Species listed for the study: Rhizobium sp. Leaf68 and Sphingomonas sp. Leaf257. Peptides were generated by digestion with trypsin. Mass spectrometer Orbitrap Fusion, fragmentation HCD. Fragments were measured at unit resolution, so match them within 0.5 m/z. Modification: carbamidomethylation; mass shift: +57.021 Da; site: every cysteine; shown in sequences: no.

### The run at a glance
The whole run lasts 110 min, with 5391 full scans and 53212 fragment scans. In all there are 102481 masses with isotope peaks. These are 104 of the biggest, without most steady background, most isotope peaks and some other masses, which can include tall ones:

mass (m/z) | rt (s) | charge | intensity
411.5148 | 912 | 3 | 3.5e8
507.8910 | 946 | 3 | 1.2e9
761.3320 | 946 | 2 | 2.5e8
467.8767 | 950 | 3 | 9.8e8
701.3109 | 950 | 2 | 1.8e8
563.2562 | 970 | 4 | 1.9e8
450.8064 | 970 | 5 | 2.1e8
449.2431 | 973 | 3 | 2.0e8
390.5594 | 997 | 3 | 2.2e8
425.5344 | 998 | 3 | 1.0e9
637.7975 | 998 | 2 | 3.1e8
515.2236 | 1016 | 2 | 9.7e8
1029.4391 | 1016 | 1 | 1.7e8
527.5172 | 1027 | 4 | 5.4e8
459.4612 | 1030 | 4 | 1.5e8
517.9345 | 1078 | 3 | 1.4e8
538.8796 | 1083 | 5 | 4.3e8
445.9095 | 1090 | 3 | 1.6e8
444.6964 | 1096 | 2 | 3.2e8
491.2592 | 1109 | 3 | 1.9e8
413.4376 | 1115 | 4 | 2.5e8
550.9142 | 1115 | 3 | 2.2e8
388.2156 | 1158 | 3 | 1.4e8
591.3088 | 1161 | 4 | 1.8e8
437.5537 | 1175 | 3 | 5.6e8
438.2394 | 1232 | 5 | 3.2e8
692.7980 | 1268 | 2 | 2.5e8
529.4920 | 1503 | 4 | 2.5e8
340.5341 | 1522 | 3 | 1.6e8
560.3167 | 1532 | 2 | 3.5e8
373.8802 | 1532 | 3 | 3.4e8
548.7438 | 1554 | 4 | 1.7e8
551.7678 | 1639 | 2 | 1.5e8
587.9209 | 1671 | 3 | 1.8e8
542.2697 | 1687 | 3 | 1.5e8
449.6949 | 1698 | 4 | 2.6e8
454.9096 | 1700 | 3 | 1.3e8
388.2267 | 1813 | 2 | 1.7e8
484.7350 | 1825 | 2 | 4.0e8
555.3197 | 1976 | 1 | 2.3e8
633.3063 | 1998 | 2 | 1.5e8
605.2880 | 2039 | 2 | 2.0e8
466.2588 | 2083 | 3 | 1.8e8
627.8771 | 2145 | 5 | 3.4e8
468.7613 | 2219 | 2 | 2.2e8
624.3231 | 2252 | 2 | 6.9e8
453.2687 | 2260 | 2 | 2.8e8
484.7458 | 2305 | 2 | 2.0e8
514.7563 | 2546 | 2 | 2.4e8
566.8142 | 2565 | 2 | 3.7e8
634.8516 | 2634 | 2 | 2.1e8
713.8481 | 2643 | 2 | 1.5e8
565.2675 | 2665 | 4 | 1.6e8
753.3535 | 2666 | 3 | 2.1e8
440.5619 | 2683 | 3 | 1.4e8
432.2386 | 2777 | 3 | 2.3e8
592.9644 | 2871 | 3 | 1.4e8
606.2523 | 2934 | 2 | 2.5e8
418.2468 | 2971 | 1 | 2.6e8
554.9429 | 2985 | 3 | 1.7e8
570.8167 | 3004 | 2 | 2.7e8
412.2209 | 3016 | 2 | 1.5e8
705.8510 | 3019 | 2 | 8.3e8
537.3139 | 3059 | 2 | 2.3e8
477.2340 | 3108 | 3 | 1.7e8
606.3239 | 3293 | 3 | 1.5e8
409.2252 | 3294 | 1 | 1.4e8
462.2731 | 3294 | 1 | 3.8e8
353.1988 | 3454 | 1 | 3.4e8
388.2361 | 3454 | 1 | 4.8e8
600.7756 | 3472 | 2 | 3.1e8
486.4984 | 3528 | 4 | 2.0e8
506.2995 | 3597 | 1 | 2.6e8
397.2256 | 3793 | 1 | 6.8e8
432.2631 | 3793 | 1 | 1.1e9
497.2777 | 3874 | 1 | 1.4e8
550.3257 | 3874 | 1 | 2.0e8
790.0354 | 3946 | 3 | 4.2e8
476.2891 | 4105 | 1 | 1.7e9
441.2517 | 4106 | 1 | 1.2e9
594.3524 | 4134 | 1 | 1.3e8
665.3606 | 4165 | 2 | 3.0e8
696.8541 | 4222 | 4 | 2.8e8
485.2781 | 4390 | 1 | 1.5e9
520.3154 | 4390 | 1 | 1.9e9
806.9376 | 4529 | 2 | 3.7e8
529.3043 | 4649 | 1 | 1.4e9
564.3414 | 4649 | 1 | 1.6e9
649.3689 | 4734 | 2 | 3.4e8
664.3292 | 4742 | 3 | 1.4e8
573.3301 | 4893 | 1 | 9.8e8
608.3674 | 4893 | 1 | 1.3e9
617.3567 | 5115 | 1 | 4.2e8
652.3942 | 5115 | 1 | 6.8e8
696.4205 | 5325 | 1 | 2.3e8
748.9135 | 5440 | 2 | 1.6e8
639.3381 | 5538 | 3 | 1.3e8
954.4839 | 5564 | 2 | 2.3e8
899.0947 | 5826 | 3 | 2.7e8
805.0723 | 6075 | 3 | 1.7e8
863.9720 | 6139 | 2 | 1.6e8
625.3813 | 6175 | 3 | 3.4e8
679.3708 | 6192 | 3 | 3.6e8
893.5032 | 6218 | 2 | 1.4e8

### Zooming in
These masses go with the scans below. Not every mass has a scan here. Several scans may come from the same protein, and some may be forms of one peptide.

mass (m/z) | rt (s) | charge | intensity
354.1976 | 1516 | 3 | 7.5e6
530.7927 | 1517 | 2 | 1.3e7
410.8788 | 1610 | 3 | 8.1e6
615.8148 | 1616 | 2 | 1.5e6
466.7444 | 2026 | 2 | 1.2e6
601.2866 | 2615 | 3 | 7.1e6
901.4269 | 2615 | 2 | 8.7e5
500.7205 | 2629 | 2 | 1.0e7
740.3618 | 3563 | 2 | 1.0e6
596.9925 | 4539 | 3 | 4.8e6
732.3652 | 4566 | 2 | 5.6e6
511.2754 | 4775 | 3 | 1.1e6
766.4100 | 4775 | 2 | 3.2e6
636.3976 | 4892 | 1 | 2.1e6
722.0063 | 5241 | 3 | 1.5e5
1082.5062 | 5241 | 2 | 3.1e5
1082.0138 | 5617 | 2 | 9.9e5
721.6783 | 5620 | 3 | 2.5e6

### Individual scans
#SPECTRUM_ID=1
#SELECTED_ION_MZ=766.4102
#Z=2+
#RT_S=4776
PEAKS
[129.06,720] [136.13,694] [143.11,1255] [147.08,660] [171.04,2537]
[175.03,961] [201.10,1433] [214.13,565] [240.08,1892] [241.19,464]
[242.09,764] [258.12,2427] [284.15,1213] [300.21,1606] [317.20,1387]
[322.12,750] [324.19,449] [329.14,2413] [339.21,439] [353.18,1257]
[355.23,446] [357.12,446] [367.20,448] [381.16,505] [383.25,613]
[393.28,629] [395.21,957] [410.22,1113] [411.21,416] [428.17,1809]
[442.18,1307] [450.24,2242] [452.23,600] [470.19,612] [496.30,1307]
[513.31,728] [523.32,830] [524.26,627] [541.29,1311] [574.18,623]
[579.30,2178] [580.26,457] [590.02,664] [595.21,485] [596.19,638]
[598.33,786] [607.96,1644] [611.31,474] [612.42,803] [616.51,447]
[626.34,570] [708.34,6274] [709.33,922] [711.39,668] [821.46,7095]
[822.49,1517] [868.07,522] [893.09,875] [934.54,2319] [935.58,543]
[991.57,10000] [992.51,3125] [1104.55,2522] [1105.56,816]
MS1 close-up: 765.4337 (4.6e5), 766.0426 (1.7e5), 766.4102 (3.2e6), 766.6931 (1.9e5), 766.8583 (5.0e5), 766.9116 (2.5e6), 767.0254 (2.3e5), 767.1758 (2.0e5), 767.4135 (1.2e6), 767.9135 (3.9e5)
Peaks accounted for: 143.11 -> a2, 171.04 -> b2, 175.03 -> y1, 300.21 -> b3, 322.12 -> y2, 393.28 -> y3, 410.22 -> b4-H2O, 428.17 -> b4, 450.24 -> y4, 496.30 -> y9^2, 513.31 -> a5, 523.32 -> b5-H2O, 541.29 -> b5, 579.30 -> y5, 598.33 -> b6, 607.96 -> y11-H2O^2, 708.34 -> y6, 709.33 -> y6 isotope, 711.39 -> b7, 821.46 -> y7, 822.49 -> y7 isotope, 934.54 -> y8, 991.57 -> y9, 992.51 -> y9 isotope, 1104.55 -> y10, 1105.56 -> y10 isotope
Candidate: VAEQLGLIEEGAFR (99%)
From: Aspartate--tRNA(Asp/Asn) ligase (aspS, A0ABU5LL13, Sphingomonas sanguinis)

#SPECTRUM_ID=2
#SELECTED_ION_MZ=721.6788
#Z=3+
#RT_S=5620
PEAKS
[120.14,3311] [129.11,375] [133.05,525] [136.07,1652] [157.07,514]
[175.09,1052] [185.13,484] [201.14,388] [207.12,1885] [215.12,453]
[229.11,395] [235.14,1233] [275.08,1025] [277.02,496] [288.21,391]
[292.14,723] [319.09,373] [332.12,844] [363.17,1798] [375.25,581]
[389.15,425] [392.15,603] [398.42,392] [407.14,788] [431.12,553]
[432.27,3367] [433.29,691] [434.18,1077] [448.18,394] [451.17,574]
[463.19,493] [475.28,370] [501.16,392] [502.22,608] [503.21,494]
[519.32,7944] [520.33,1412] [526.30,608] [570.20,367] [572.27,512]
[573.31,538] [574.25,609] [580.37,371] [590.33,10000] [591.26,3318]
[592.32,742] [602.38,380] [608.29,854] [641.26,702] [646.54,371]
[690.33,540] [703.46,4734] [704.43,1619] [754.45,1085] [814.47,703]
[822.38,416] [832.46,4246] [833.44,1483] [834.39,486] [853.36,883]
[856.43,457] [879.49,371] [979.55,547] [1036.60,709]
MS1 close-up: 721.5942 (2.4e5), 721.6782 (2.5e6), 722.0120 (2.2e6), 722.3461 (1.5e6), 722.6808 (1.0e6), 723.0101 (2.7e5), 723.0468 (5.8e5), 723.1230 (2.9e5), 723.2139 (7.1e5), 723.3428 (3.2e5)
Peaks accounted for: 120.14 -> imm. F, 136.07 -> imm. Y, 157.07 -> y1-H2O, 175.09 -> y1, 207.12 -> a2, 235.14 -> b2, 288.21 -> y2, 363.17 -> b3, 375.25 -> y3, 432.27 -> y4, 433.29 -> y4 isotope, 502.22 -> y5-NH3, 519.32 -> y5, 520.33 -> y5 isotope, 526.30 -> b4, 573.31 -> y6-NH3, 590.33 -> y6, 591.26 -> y6 isotope, 641.26 -> b5, 703.46 -> y7, 704.43 -> y7 isotope, 754.45 -> b6, 832.46 -> y8, 833.44 -> y8 isotope, 853.36 -> b7, 979.55 -> y9, 1036.60 -> y10
Candidate: AYQYDLVCNGFEIASGSIR (99%)
From: Aspartate--tRNA(Asp/Asn) ligase (aspS, A0ABU5LL13, Sphingomonas sanguinis)

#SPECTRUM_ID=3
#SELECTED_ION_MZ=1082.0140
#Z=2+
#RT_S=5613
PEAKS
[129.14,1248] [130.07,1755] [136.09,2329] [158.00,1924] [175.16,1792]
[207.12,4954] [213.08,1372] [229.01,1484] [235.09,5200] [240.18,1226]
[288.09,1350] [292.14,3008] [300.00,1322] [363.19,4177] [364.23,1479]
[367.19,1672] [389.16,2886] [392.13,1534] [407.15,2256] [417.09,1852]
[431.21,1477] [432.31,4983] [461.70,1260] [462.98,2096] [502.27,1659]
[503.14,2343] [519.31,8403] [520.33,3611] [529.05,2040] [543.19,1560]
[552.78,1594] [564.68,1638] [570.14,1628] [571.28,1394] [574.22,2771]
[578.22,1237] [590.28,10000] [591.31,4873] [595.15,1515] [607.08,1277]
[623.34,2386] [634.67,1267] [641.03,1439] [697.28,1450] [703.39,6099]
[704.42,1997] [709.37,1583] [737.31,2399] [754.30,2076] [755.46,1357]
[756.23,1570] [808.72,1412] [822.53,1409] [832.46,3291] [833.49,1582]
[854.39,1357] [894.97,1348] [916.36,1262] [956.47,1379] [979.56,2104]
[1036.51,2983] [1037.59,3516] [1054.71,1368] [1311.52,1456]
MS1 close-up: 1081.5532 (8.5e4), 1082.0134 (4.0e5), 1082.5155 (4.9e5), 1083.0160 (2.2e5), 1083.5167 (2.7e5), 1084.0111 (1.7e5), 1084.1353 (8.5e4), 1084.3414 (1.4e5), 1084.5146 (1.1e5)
Same neutral mass as scan 2, at another charge and at about the same time. The peaks in common include scan 2's y2, y4, y5, y6, y7, y8, y9 and y10.
Peaks accounted for: 136.09 -> imm. Y, 175.16 -> y1, 207.12 -> a2, 235.09 -> b2, 288.09 -> y2, 363.19 -> b3, 364.23 -> b3 isotope, 432.31 -> y4, 502.27 -> y5-NH3, 519.31 -> y5, 520.33 -> y5 isotope, 590.28 -> y6, 591.31 -> y6 isotope, 703.39 -> y7, 704.42 -> y7 isotope, 737.31 -> b6-NH3, 754.30 -> b6, 832.46 -> y8, 833.49 -> y8 isotope, 979.56 -> y9, 1036.51 -> y10, 1037.59 -> y18-H2O^2
Candidate: AYQYDLVCNGFEIASGSIR (99%)
From: Aspartate--tRNA(Asp/Asn) ligase (aspS, A0ABU5LL13, Sphingomonas sanguinis)

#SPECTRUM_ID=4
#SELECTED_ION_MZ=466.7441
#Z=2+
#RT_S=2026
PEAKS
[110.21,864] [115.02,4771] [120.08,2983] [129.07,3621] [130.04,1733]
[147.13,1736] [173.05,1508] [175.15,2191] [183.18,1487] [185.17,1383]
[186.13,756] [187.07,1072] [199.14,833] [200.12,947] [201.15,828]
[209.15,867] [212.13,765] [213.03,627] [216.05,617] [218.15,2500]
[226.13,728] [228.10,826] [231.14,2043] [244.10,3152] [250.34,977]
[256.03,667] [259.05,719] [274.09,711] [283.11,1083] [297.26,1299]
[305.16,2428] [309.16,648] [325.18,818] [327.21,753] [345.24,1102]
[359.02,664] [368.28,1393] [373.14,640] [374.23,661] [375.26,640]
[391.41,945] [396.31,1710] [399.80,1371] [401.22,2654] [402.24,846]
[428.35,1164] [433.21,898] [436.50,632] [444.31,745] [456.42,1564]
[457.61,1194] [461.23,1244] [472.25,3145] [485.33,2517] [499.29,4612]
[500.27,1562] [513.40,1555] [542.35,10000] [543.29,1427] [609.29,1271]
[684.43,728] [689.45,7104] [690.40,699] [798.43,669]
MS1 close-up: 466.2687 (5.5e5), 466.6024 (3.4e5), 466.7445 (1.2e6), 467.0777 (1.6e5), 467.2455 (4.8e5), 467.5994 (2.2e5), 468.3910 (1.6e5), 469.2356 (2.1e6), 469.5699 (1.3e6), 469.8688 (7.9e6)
Peaks accounted for: 115.02 -> b2, 120.08 -> imm. F, 129.07 -> y1-H2O, 147.13 -> y1, 200.12 -> y2-H2O, 216.05 -> a3, 218.15 -> y2, 226.13 -> b3-H2O, 244.10 -> b3, 345.24 -> y7^2, 373.14 -> b4-H2O, 428.35 -> y4, 485.33 -> y5, 542.35 -> y6, 543.29 -> y6 isotope, 689.45 -> y7, 690.40 -> y7 isotope
Candidate: GGEFGGPIAK (95%)
From: Aspartate--tRNA(Asp/Asn) ligase (aspS, A0ABU5LL13, Sphingomonas sanguinis)

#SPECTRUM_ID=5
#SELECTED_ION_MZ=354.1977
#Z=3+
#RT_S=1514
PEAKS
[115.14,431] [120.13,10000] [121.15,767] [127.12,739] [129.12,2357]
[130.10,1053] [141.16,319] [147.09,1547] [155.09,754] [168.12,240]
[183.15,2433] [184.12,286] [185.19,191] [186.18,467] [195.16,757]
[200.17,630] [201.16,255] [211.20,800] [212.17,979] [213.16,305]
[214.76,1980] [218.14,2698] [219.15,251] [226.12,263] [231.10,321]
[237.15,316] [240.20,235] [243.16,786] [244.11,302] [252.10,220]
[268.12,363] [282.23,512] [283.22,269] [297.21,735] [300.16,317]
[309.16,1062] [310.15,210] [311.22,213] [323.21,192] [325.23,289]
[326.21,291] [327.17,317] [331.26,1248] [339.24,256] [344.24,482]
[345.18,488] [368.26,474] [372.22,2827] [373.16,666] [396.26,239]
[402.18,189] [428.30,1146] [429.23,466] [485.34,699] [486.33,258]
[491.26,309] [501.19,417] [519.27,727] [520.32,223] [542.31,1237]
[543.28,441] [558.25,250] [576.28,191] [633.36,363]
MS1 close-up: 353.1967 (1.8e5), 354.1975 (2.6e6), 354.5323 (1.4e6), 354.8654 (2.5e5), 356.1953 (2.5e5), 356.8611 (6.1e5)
Relative to scan 4, the neutral mass is about 128.10 Da heavier. Recurring here: that scan's y1, y2, y4, y5, y6 and y7^2. Shifted by that mass: that scan's b3 to 372.22 (b4 here).
Peaks accounted for: 120.13 -> imm. F, 129.12 -> y1-H2O, 147.09 -> y1, 168.12 -> b2-H2O, 186.18 -> b2, 200.17 -> y2-H2O, 214.76 -> y4^2, 218.14 -> y2, 226.12 -> b3-NH3, 331.26 -> y3, 345.18 -> y7^2, 372.22 -> b4, 373.16 -> b4 isotope, 428.30 -> y4, 485.34 -> y5, 486.33 -> y5 isotope, 519.27 -> b5, 520.32 -> b5 isotope, 542.31 -> y6, 543.28 -> y6 isotope, 576.28 -> b6, 633.36 -> b7
Candidate: KGGEFGGPIAK (99%)
From: Aspartate--tRNA(Asp/Asn) ligase (aspS, A0ABU5LL13, Sphingomonas sanguinis)

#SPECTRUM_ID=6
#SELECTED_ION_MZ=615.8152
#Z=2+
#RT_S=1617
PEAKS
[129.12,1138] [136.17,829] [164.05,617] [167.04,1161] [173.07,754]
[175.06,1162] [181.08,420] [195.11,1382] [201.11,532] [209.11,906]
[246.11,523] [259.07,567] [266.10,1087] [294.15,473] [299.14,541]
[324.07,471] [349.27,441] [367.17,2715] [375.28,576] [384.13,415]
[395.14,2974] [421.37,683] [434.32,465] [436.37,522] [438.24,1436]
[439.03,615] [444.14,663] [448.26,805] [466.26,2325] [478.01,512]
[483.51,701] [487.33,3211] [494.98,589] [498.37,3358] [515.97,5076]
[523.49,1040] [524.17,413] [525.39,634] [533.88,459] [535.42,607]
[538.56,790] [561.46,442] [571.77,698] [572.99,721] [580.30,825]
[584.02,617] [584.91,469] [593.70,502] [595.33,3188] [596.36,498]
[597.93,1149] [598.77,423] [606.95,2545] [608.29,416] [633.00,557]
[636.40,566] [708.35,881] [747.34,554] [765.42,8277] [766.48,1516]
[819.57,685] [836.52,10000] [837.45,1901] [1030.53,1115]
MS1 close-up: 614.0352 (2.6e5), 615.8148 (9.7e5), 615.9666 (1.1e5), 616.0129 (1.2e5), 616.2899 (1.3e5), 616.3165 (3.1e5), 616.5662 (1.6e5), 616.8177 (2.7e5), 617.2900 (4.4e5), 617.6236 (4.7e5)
Peaks accounted for: 136.17 -> imm. Y, 173.07 -> a2, 175.06 -> y1, 201.11 -> b2, 259.07 -> y2-NH3, 367.17 -> a4, 375.28 -> y3, 395.14 -> b4, 438.24 -> a5, 448.26 -> b5-H2O, 466.26 -> b5, 487.33 -> y9^2, 515.97 -> y10^2, 580.30 -> y11^2, 595.33 -> y5, 596.36 -> y5 isotope, 606.95 -> p-H2O^2, 608.29 -> a7, 636.40 -> b7, 708.35 -> y6, 747.34 -> y7-H2O, 765.42 -> y7, 766.48 -> y7 isotope, 836.52 -> y8, 837.45 -> y8 isotope, 1030.53 -> y10
Candidate: AEGHAGLGYVTR (99%)
From: Aspartate--tRNA(Asp/Asn) ligase (aspS, A0ABU5LL13, Sphingomonas sanguinis)

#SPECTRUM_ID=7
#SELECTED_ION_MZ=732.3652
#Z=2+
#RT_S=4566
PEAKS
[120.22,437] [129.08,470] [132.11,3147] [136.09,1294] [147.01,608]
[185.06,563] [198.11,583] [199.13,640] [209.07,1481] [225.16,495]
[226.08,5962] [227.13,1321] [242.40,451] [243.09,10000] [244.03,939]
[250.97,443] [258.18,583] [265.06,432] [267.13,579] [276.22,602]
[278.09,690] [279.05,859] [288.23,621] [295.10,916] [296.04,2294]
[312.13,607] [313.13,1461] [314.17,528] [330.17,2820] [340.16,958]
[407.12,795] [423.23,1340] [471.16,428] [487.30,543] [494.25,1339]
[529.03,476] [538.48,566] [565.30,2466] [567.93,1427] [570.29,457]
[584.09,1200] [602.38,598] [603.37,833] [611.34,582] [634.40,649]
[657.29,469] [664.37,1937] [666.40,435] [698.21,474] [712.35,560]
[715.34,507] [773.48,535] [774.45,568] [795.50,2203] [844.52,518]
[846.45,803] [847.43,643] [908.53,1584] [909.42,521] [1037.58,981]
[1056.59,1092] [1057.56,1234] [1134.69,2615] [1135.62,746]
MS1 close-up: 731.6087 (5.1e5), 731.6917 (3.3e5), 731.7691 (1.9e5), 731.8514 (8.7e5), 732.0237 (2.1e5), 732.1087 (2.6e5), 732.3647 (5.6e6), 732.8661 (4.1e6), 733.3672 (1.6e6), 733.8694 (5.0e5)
Peaks accounted for: 120.22 -> imm. F, 129.08 -> y1-H2O, 147.01 -> y1, 225.16 -> b2-H2O, 226.08 -> b2-NH3, 243.09 -> b2, 258.18 -> y2-H2O, 276.22 -> y2, 312.13 -> b3-H2O, 313.13 -> b3-NH3, 330.17 -> b3, 423.23 -> y3, 494.25 -> y4, 565.30 -> y5, 567.93 -> y10^2, 611.34 -> y11^2, 664.37 -> y6, 795.50 -> y7, 908.53 -> y8, 909.42 -> y8 isotope, 1037.58 -> y9, 1134.69 -> y10, 1135.62 -> y10 isotope
Candidate: NQSPELMVAAFEK (99%)
From: Aspartate--tRNA(Asp/Asn) ligase (aspS, A0ABU5LL13, Sphingomonas sanguinis)

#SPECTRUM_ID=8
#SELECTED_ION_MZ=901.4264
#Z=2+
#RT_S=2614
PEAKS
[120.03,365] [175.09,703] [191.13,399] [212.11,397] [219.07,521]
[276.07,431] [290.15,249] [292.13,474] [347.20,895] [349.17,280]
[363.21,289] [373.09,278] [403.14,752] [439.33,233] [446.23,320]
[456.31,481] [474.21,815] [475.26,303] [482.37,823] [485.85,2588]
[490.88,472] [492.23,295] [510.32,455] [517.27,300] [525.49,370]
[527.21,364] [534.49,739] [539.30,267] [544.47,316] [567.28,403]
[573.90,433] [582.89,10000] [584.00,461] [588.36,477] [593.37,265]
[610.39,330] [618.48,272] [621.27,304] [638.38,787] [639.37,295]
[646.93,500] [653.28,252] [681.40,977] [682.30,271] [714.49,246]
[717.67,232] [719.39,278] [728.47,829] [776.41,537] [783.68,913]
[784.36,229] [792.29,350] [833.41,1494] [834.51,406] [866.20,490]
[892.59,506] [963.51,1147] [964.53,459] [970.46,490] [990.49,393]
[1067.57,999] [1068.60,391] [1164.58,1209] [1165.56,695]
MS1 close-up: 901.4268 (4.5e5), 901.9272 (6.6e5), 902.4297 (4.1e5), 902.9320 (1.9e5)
Peaks accounted for: 120.03 -> imm. F, 175.09 -> y1, 191.13 -> a2, 219.07 -> b2, 290.15 -> y2, 347.20 -> b3, 446.23 -> y4, 482.37 -> a4, 485.85 -> y10^2, 492.23 -> b4-H2O, 510.32 -> b4, 517.27 -> y5, 539.30 -> a5, 567.28 -> b5, 582.89 -> y12^2, 588.36 -> y6, 610.39 -> a6, 621.27 -> b6-NH3, 638.38 -> b6, 639.37 -> b6 isotope, 646.93 -> y14^2, 719.39 -> y7, 728.47 -> y15^2, 776.41 -> y8, 783.68 -> y16-H2O^2, 833.41 -> y9, 834.51 -> y9 isotope, 970.46 -> y10, 1067.57 -> y11, 1068.60 -> y11 isotope, 1164.58 -> y12, 1165.56 -> y12 isotope
Candidate: AFQYGAPPHGGMAAGVDR (99%)
From: Aspartate--tRNA(Asp/Asn) ligase (aspS, A0ABU5LL13, Sphingomonas sanguinis)

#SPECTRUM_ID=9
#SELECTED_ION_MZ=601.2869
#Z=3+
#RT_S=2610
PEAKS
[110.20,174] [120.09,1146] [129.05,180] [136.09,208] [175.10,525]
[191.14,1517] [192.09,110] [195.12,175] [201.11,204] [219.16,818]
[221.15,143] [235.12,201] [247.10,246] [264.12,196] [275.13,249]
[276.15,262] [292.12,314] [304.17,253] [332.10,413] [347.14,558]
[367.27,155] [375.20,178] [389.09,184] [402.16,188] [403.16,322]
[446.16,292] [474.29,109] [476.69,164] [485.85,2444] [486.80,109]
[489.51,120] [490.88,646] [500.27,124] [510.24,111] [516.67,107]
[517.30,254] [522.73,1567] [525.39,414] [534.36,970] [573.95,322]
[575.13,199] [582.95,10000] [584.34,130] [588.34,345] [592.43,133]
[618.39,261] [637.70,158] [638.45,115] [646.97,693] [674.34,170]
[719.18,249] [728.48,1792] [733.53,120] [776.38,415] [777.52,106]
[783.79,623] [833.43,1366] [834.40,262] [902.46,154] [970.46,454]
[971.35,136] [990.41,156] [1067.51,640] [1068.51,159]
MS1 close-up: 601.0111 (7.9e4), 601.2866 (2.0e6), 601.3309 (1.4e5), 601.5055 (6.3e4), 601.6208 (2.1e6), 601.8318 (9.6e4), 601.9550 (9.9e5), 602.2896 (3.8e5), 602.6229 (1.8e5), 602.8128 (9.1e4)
Same neutral mass as scan 8, in a different charge state and at about the same time. Shared peaks include scan 8's y8, y9, y10, y10^2, y11, y12^2, y14^2 and y15^2.
Peaks accounted for: 120.09 -> imm. F, 136.09 -> imm. Y, 175.10 -> y1, 191.14 -> a2, 201.11 -> b2-H2O, 219.16 -> b2, 347.14 -> b3, 446.16 -> y4, 485.85 -> y10^2, 517.30 -> y5, 522.73 -> y16-H2O^3, 525.39 -> y11-H2O^2, 534.36 -> y11^2, 573.95 -> y12-H2O^2, 582.95 -> y12^2, 588.34 -> y6, 618.39 -> y13^2, 646.97 -> y14^2, 728.48 -> y15^2, 776.38 -> y8, 777.52 -> y8 isotope, 833.43 -> y9, 834.40 -> y9 isotope, 970.46 -> y10, 971.35 -> y10 isotope, 1067.51 -> y11, 1068.51 -> y11 isotope
Candidate: AFQYGAPPHGGMAAGVDR (99%)
From: Aspartate--tRNA(Asp/Asn) ligase (aspS, A0ABU5LL13, Sphingomonas sanguinis)

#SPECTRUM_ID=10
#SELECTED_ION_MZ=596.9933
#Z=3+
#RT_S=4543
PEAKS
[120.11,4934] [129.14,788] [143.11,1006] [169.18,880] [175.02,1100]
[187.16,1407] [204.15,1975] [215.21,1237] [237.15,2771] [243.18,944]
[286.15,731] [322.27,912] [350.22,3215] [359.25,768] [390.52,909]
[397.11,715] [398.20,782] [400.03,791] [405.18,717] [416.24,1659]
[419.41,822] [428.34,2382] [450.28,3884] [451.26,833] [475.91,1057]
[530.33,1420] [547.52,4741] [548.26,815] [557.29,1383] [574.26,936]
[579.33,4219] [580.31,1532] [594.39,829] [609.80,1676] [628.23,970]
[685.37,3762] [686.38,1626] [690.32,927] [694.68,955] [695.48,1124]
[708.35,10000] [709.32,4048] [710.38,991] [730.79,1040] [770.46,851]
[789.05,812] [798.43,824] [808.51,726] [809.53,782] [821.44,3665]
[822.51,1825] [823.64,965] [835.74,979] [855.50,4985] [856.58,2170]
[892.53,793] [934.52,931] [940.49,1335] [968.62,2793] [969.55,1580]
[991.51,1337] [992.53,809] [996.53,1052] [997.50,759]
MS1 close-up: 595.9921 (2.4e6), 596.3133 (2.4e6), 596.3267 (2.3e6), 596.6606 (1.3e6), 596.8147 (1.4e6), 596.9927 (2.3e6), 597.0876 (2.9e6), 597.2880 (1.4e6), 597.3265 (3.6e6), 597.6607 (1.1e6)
Compared with scan 1, the neutral mass is about 257.15 Da heavier. Shared peaks include that scan's y1, y2, y4, y5, y6, y7, y8 and y9. Moved by the same mass: that scan's b3 to 557.29 (b5 here), b4 to 685.37 (b6 here), b5 to 798.43 (b7 here), b6 to 855.50 (b8 here), b7 to 968.62 (b9 here).
Peaks accounted for: 120.11 -> imm. F, 175.02 -> y1, 322.27 -> y2, 400.03 -> b7^2, 419.41 -> b8-H2O^2, 428.34 -> b4 or b8^2, 450.28 -> y4, 451.26 -> y4 isotope, 475.91 -> b9-H2O^2, 557.29 -> b5, 579.33 -> y5, 580.31 -> y5 isotope, 685.37 -> b6, 686.38 -> b6 isotope, 708.35 -> y6, 709.32 -> y6 isotope, 770.46 -> a7, 798.43 -> b7, 821.44 -> y7, 822.51 -> y7 isotope, 855.50 -> b8, 856.58 -> b8 isotope, 934.52 -> y8, 968.62 -> b9, 969.55 -> b9 isotope, 991.51 -> y9, 992.53 -> y9 isotope
Candidate: TRVAEQLGLIEEGAFR (99%)
From: Aspartate--tRNA(Asp/Asn) ligase (aspS, A0ABU5LL13, Sphingomonas sanguinis)

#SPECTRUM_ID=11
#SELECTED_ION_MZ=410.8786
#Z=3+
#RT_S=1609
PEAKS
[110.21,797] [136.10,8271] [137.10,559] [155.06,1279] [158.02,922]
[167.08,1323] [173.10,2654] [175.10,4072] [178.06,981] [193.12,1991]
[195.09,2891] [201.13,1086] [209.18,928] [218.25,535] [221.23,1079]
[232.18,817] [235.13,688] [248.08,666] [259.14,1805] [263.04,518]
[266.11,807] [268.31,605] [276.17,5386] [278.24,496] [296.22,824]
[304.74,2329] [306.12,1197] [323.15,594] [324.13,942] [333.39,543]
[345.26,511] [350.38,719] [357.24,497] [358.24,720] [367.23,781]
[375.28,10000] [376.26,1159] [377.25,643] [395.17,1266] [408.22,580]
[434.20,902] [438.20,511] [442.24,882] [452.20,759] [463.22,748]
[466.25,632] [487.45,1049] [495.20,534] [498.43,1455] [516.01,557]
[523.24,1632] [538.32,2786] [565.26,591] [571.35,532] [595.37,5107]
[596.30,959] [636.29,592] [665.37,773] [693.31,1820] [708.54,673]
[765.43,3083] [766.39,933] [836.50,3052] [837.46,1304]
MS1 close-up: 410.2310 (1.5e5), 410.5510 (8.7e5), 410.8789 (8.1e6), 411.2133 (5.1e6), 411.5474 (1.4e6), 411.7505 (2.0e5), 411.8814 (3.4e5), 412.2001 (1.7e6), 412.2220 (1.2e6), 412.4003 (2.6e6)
The same neutral mass as scan 6, at another charge and at about the same time. Recurring here: scan 6's y1, y3, y5, y6, y7, y8, y9^2 and y10^2.
Peaks accounted for: 110.21 -> imm. H, 136.10 -> imm. Y, 173.10 -> a2, 175.10 -> y1, 201.13 -> b2, 259.14 -> y2-NH3, 276.17 -> y2, 357.24 -> y3-H2O, 358.24 -> y3-NH3, 367.23 -> a4, 375.28 -> y3, 376.26 -> y3 isotope, 395.17 -> b4, 438.20 -> a5, 466.25 -> b5, 487.45 -> y9^2, 516.01 -> y10^2, 523.24 -> b6, 538.32 -> y4, 571.35 -> y11-H2O^2, 595.37 -> y5, 596.30 -> y5 isotope, 636.29 -> b7, 693.31 -> b8, 708.54 -> y6, 765.43 -> y7, 766.39 -> y7 isotope, 836.50 -> y8, 837.46 -> y8 isotope
Candidate: AEGHAGLGYVTR (99%)
From: Aspartate--tRNA(Asp/Asn) ligase (aspS, A0ABU5LL13, Sphingomonas sanguinis)

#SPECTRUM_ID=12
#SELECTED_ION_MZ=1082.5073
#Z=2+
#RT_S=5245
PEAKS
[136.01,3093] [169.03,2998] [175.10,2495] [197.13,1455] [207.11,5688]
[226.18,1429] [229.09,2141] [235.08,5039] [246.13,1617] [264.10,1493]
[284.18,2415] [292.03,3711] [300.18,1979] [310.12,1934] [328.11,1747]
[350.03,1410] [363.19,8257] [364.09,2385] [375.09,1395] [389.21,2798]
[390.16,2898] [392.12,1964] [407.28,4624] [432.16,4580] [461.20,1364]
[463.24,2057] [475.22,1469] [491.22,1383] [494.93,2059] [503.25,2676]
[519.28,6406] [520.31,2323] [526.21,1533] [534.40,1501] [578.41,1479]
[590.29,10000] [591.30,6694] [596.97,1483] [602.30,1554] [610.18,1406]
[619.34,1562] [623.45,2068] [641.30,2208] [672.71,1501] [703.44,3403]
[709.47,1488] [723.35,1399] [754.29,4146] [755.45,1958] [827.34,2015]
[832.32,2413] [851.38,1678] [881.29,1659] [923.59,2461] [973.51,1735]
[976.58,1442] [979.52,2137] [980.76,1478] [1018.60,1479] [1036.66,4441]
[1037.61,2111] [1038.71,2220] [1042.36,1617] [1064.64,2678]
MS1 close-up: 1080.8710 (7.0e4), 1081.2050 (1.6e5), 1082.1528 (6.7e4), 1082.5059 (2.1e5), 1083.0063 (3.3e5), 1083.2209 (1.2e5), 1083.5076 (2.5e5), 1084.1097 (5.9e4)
Against scan 2, this peptide measures about 0.99 Da heavier. Shared peaks include scan 2's y3, y4, y5, y6, y7, y8, y9 and y10.
Peaks accounted for: 136.01 -> imm. Y, 175.10 -> y1, 207.11 -> a2, 235.08 -> b2, 363.19 -> b3, 364.09 -> b3 isotope, 375.09 -> y3, 432.16 -> y4, 519.28 -> y5, 520.31 -> y5 isotope, 526.21 -> b4, 590.29 -> y6, 641.30 -> b5, 703.44 -> y7, 754.29 -> b6, 755.45 -> b6 isotope, 832.32 -> y8, 979.52 -> y9, 1036.66 -> y10, 1037.61 -> y10 isotope
Candidate: AYQYDLVCN[+0.9840]GFEIASGSIR (95%)
From: Aspartate--tRNA(Asp/Asn) ligase (aspS, A0ABU5LL13, Sphingomonas sanguinis)

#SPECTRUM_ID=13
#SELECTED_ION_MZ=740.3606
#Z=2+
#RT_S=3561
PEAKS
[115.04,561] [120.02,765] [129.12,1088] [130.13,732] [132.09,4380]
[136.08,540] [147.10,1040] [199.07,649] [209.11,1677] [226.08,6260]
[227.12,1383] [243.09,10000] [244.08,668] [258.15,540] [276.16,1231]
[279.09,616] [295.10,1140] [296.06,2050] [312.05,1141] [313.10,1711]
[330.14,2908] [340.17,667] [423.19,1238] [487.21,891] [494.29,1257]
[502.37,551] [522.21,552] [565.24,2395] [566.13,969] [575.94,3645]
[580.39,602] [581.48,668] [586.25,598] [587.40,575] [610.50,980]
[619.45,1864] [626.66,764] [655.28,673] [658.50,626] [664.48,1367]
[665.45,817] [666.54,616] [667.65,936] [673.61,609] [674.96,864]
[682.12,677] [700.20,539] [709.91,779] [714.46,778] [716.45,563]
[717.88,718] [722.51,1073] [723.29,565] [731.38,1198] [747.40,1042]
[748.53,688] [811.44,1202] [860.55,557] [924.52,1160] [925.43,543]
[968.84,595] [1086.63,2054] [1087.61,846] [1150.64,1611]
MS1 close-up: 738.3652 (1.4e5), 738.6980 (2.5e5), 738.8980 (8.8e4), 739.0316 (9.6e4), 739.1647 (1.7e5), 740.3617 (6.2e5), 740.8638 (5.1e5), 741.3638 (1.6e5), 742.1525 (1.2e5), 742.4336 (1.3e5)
Compared with scan 7, the neutral mass is about 15.99 Da heavier. The peaks in common include scan 7's b2, b3, y1, y2, y3, y4, y5 and y6. Moved by the same mass, divided by the ion's charge: that scan's y7 to 811.44, y8 to 924.52, y10 to 1150.64, y10^2 to 575.94, y11^2 to 619.45.
Peaks accounted for: 120.02 -> imm. F, 129.12 -> y1-H2O, 147.10 -> y1, 226.08 -> b2-NH3, 243.09 -> b2, 258.15 -> y2-H2O, 276.16 -> y2, 312.05 -> b3-H2O, 313.10 -> b3-NH3, 330.14 -> b3, 423.19 -> y3, 494.29 -> y4, 565.24 -> y5, 566.13 -> y5 isotope, 575.94 -> y10^2, 610.50 -> y11-H2O^2, 619.45 -> y11^2, 664.48 -> y6, 731.38 -> p-H2O^2, 811.44 -> y7, 924.52 -> y8, 925.43 -> y8 isotope, 1150.64 -> y10
Candidate: NQSPELM[+15.9949]VAAFEK (99%)
From: Aspartate--tRNA(Asp/Asn) ligase (aspS, A0ABU5LL13, Sphingomonas sanguinis)

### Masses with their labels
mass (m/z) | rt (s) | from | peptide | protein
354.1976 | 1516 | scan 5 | KGGEFGGPIAK | aspS
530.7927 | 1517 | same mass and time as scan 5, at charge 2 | KGGEFGGPIAK | aspS
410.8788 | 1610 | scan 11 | AEGHAGLGYVTR | aspS
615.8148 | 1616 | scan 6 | AEGHAGLGYVTR | aspS
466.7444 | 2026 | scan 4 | GGEFGGPIAK | aspS
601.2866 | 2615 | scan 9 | AFQYGAPPHGGMAAGVDR | aspS
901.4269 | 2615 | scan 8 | AFQYGAPPHGGMAAGVDR | aspS
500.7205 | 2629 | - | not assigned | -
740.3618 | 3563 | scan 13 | NQSPELM[+15.9949]VAAFEK | aspS
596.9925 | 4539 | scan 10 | TRVAEQLGLIEEGAFR | aspS
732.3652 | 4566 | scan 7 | NQSPELMVAAFEK | aspS
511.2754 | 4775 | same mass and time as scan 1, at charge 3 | VAEQLGLIEEGAFR | aspS
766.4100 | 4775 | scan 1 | VAEQLGLIEEGAFR | aspS
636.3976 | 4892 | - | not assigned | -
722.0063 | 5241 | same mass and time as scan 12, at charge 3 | AYQYDLVCN[+0.9840]GFEIASGSIR | aspS
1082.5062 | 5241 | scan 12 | AYQYDLVCN[+0.9840]GFEIASGSIR | aspS
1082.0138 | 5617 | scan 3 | AYQYDLVCNGFEIASGSIR | aspS
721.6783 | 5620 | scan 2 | AYQYDLVCNGFEIASGSIR | aspS

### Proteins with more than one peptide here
- Scans 1, 2, 3, 4, 5, 6, 7, 8, 9, 10, 11, 12 and 13: 8 peptides of Aspartate--tRNA(Asp/Asn) ligase (aspS, A0ABU5LL13, Sphingomonas sanguinis). These scans cover residues 351-373, 414-429, 475-506 and 524-541 of its 604 residues.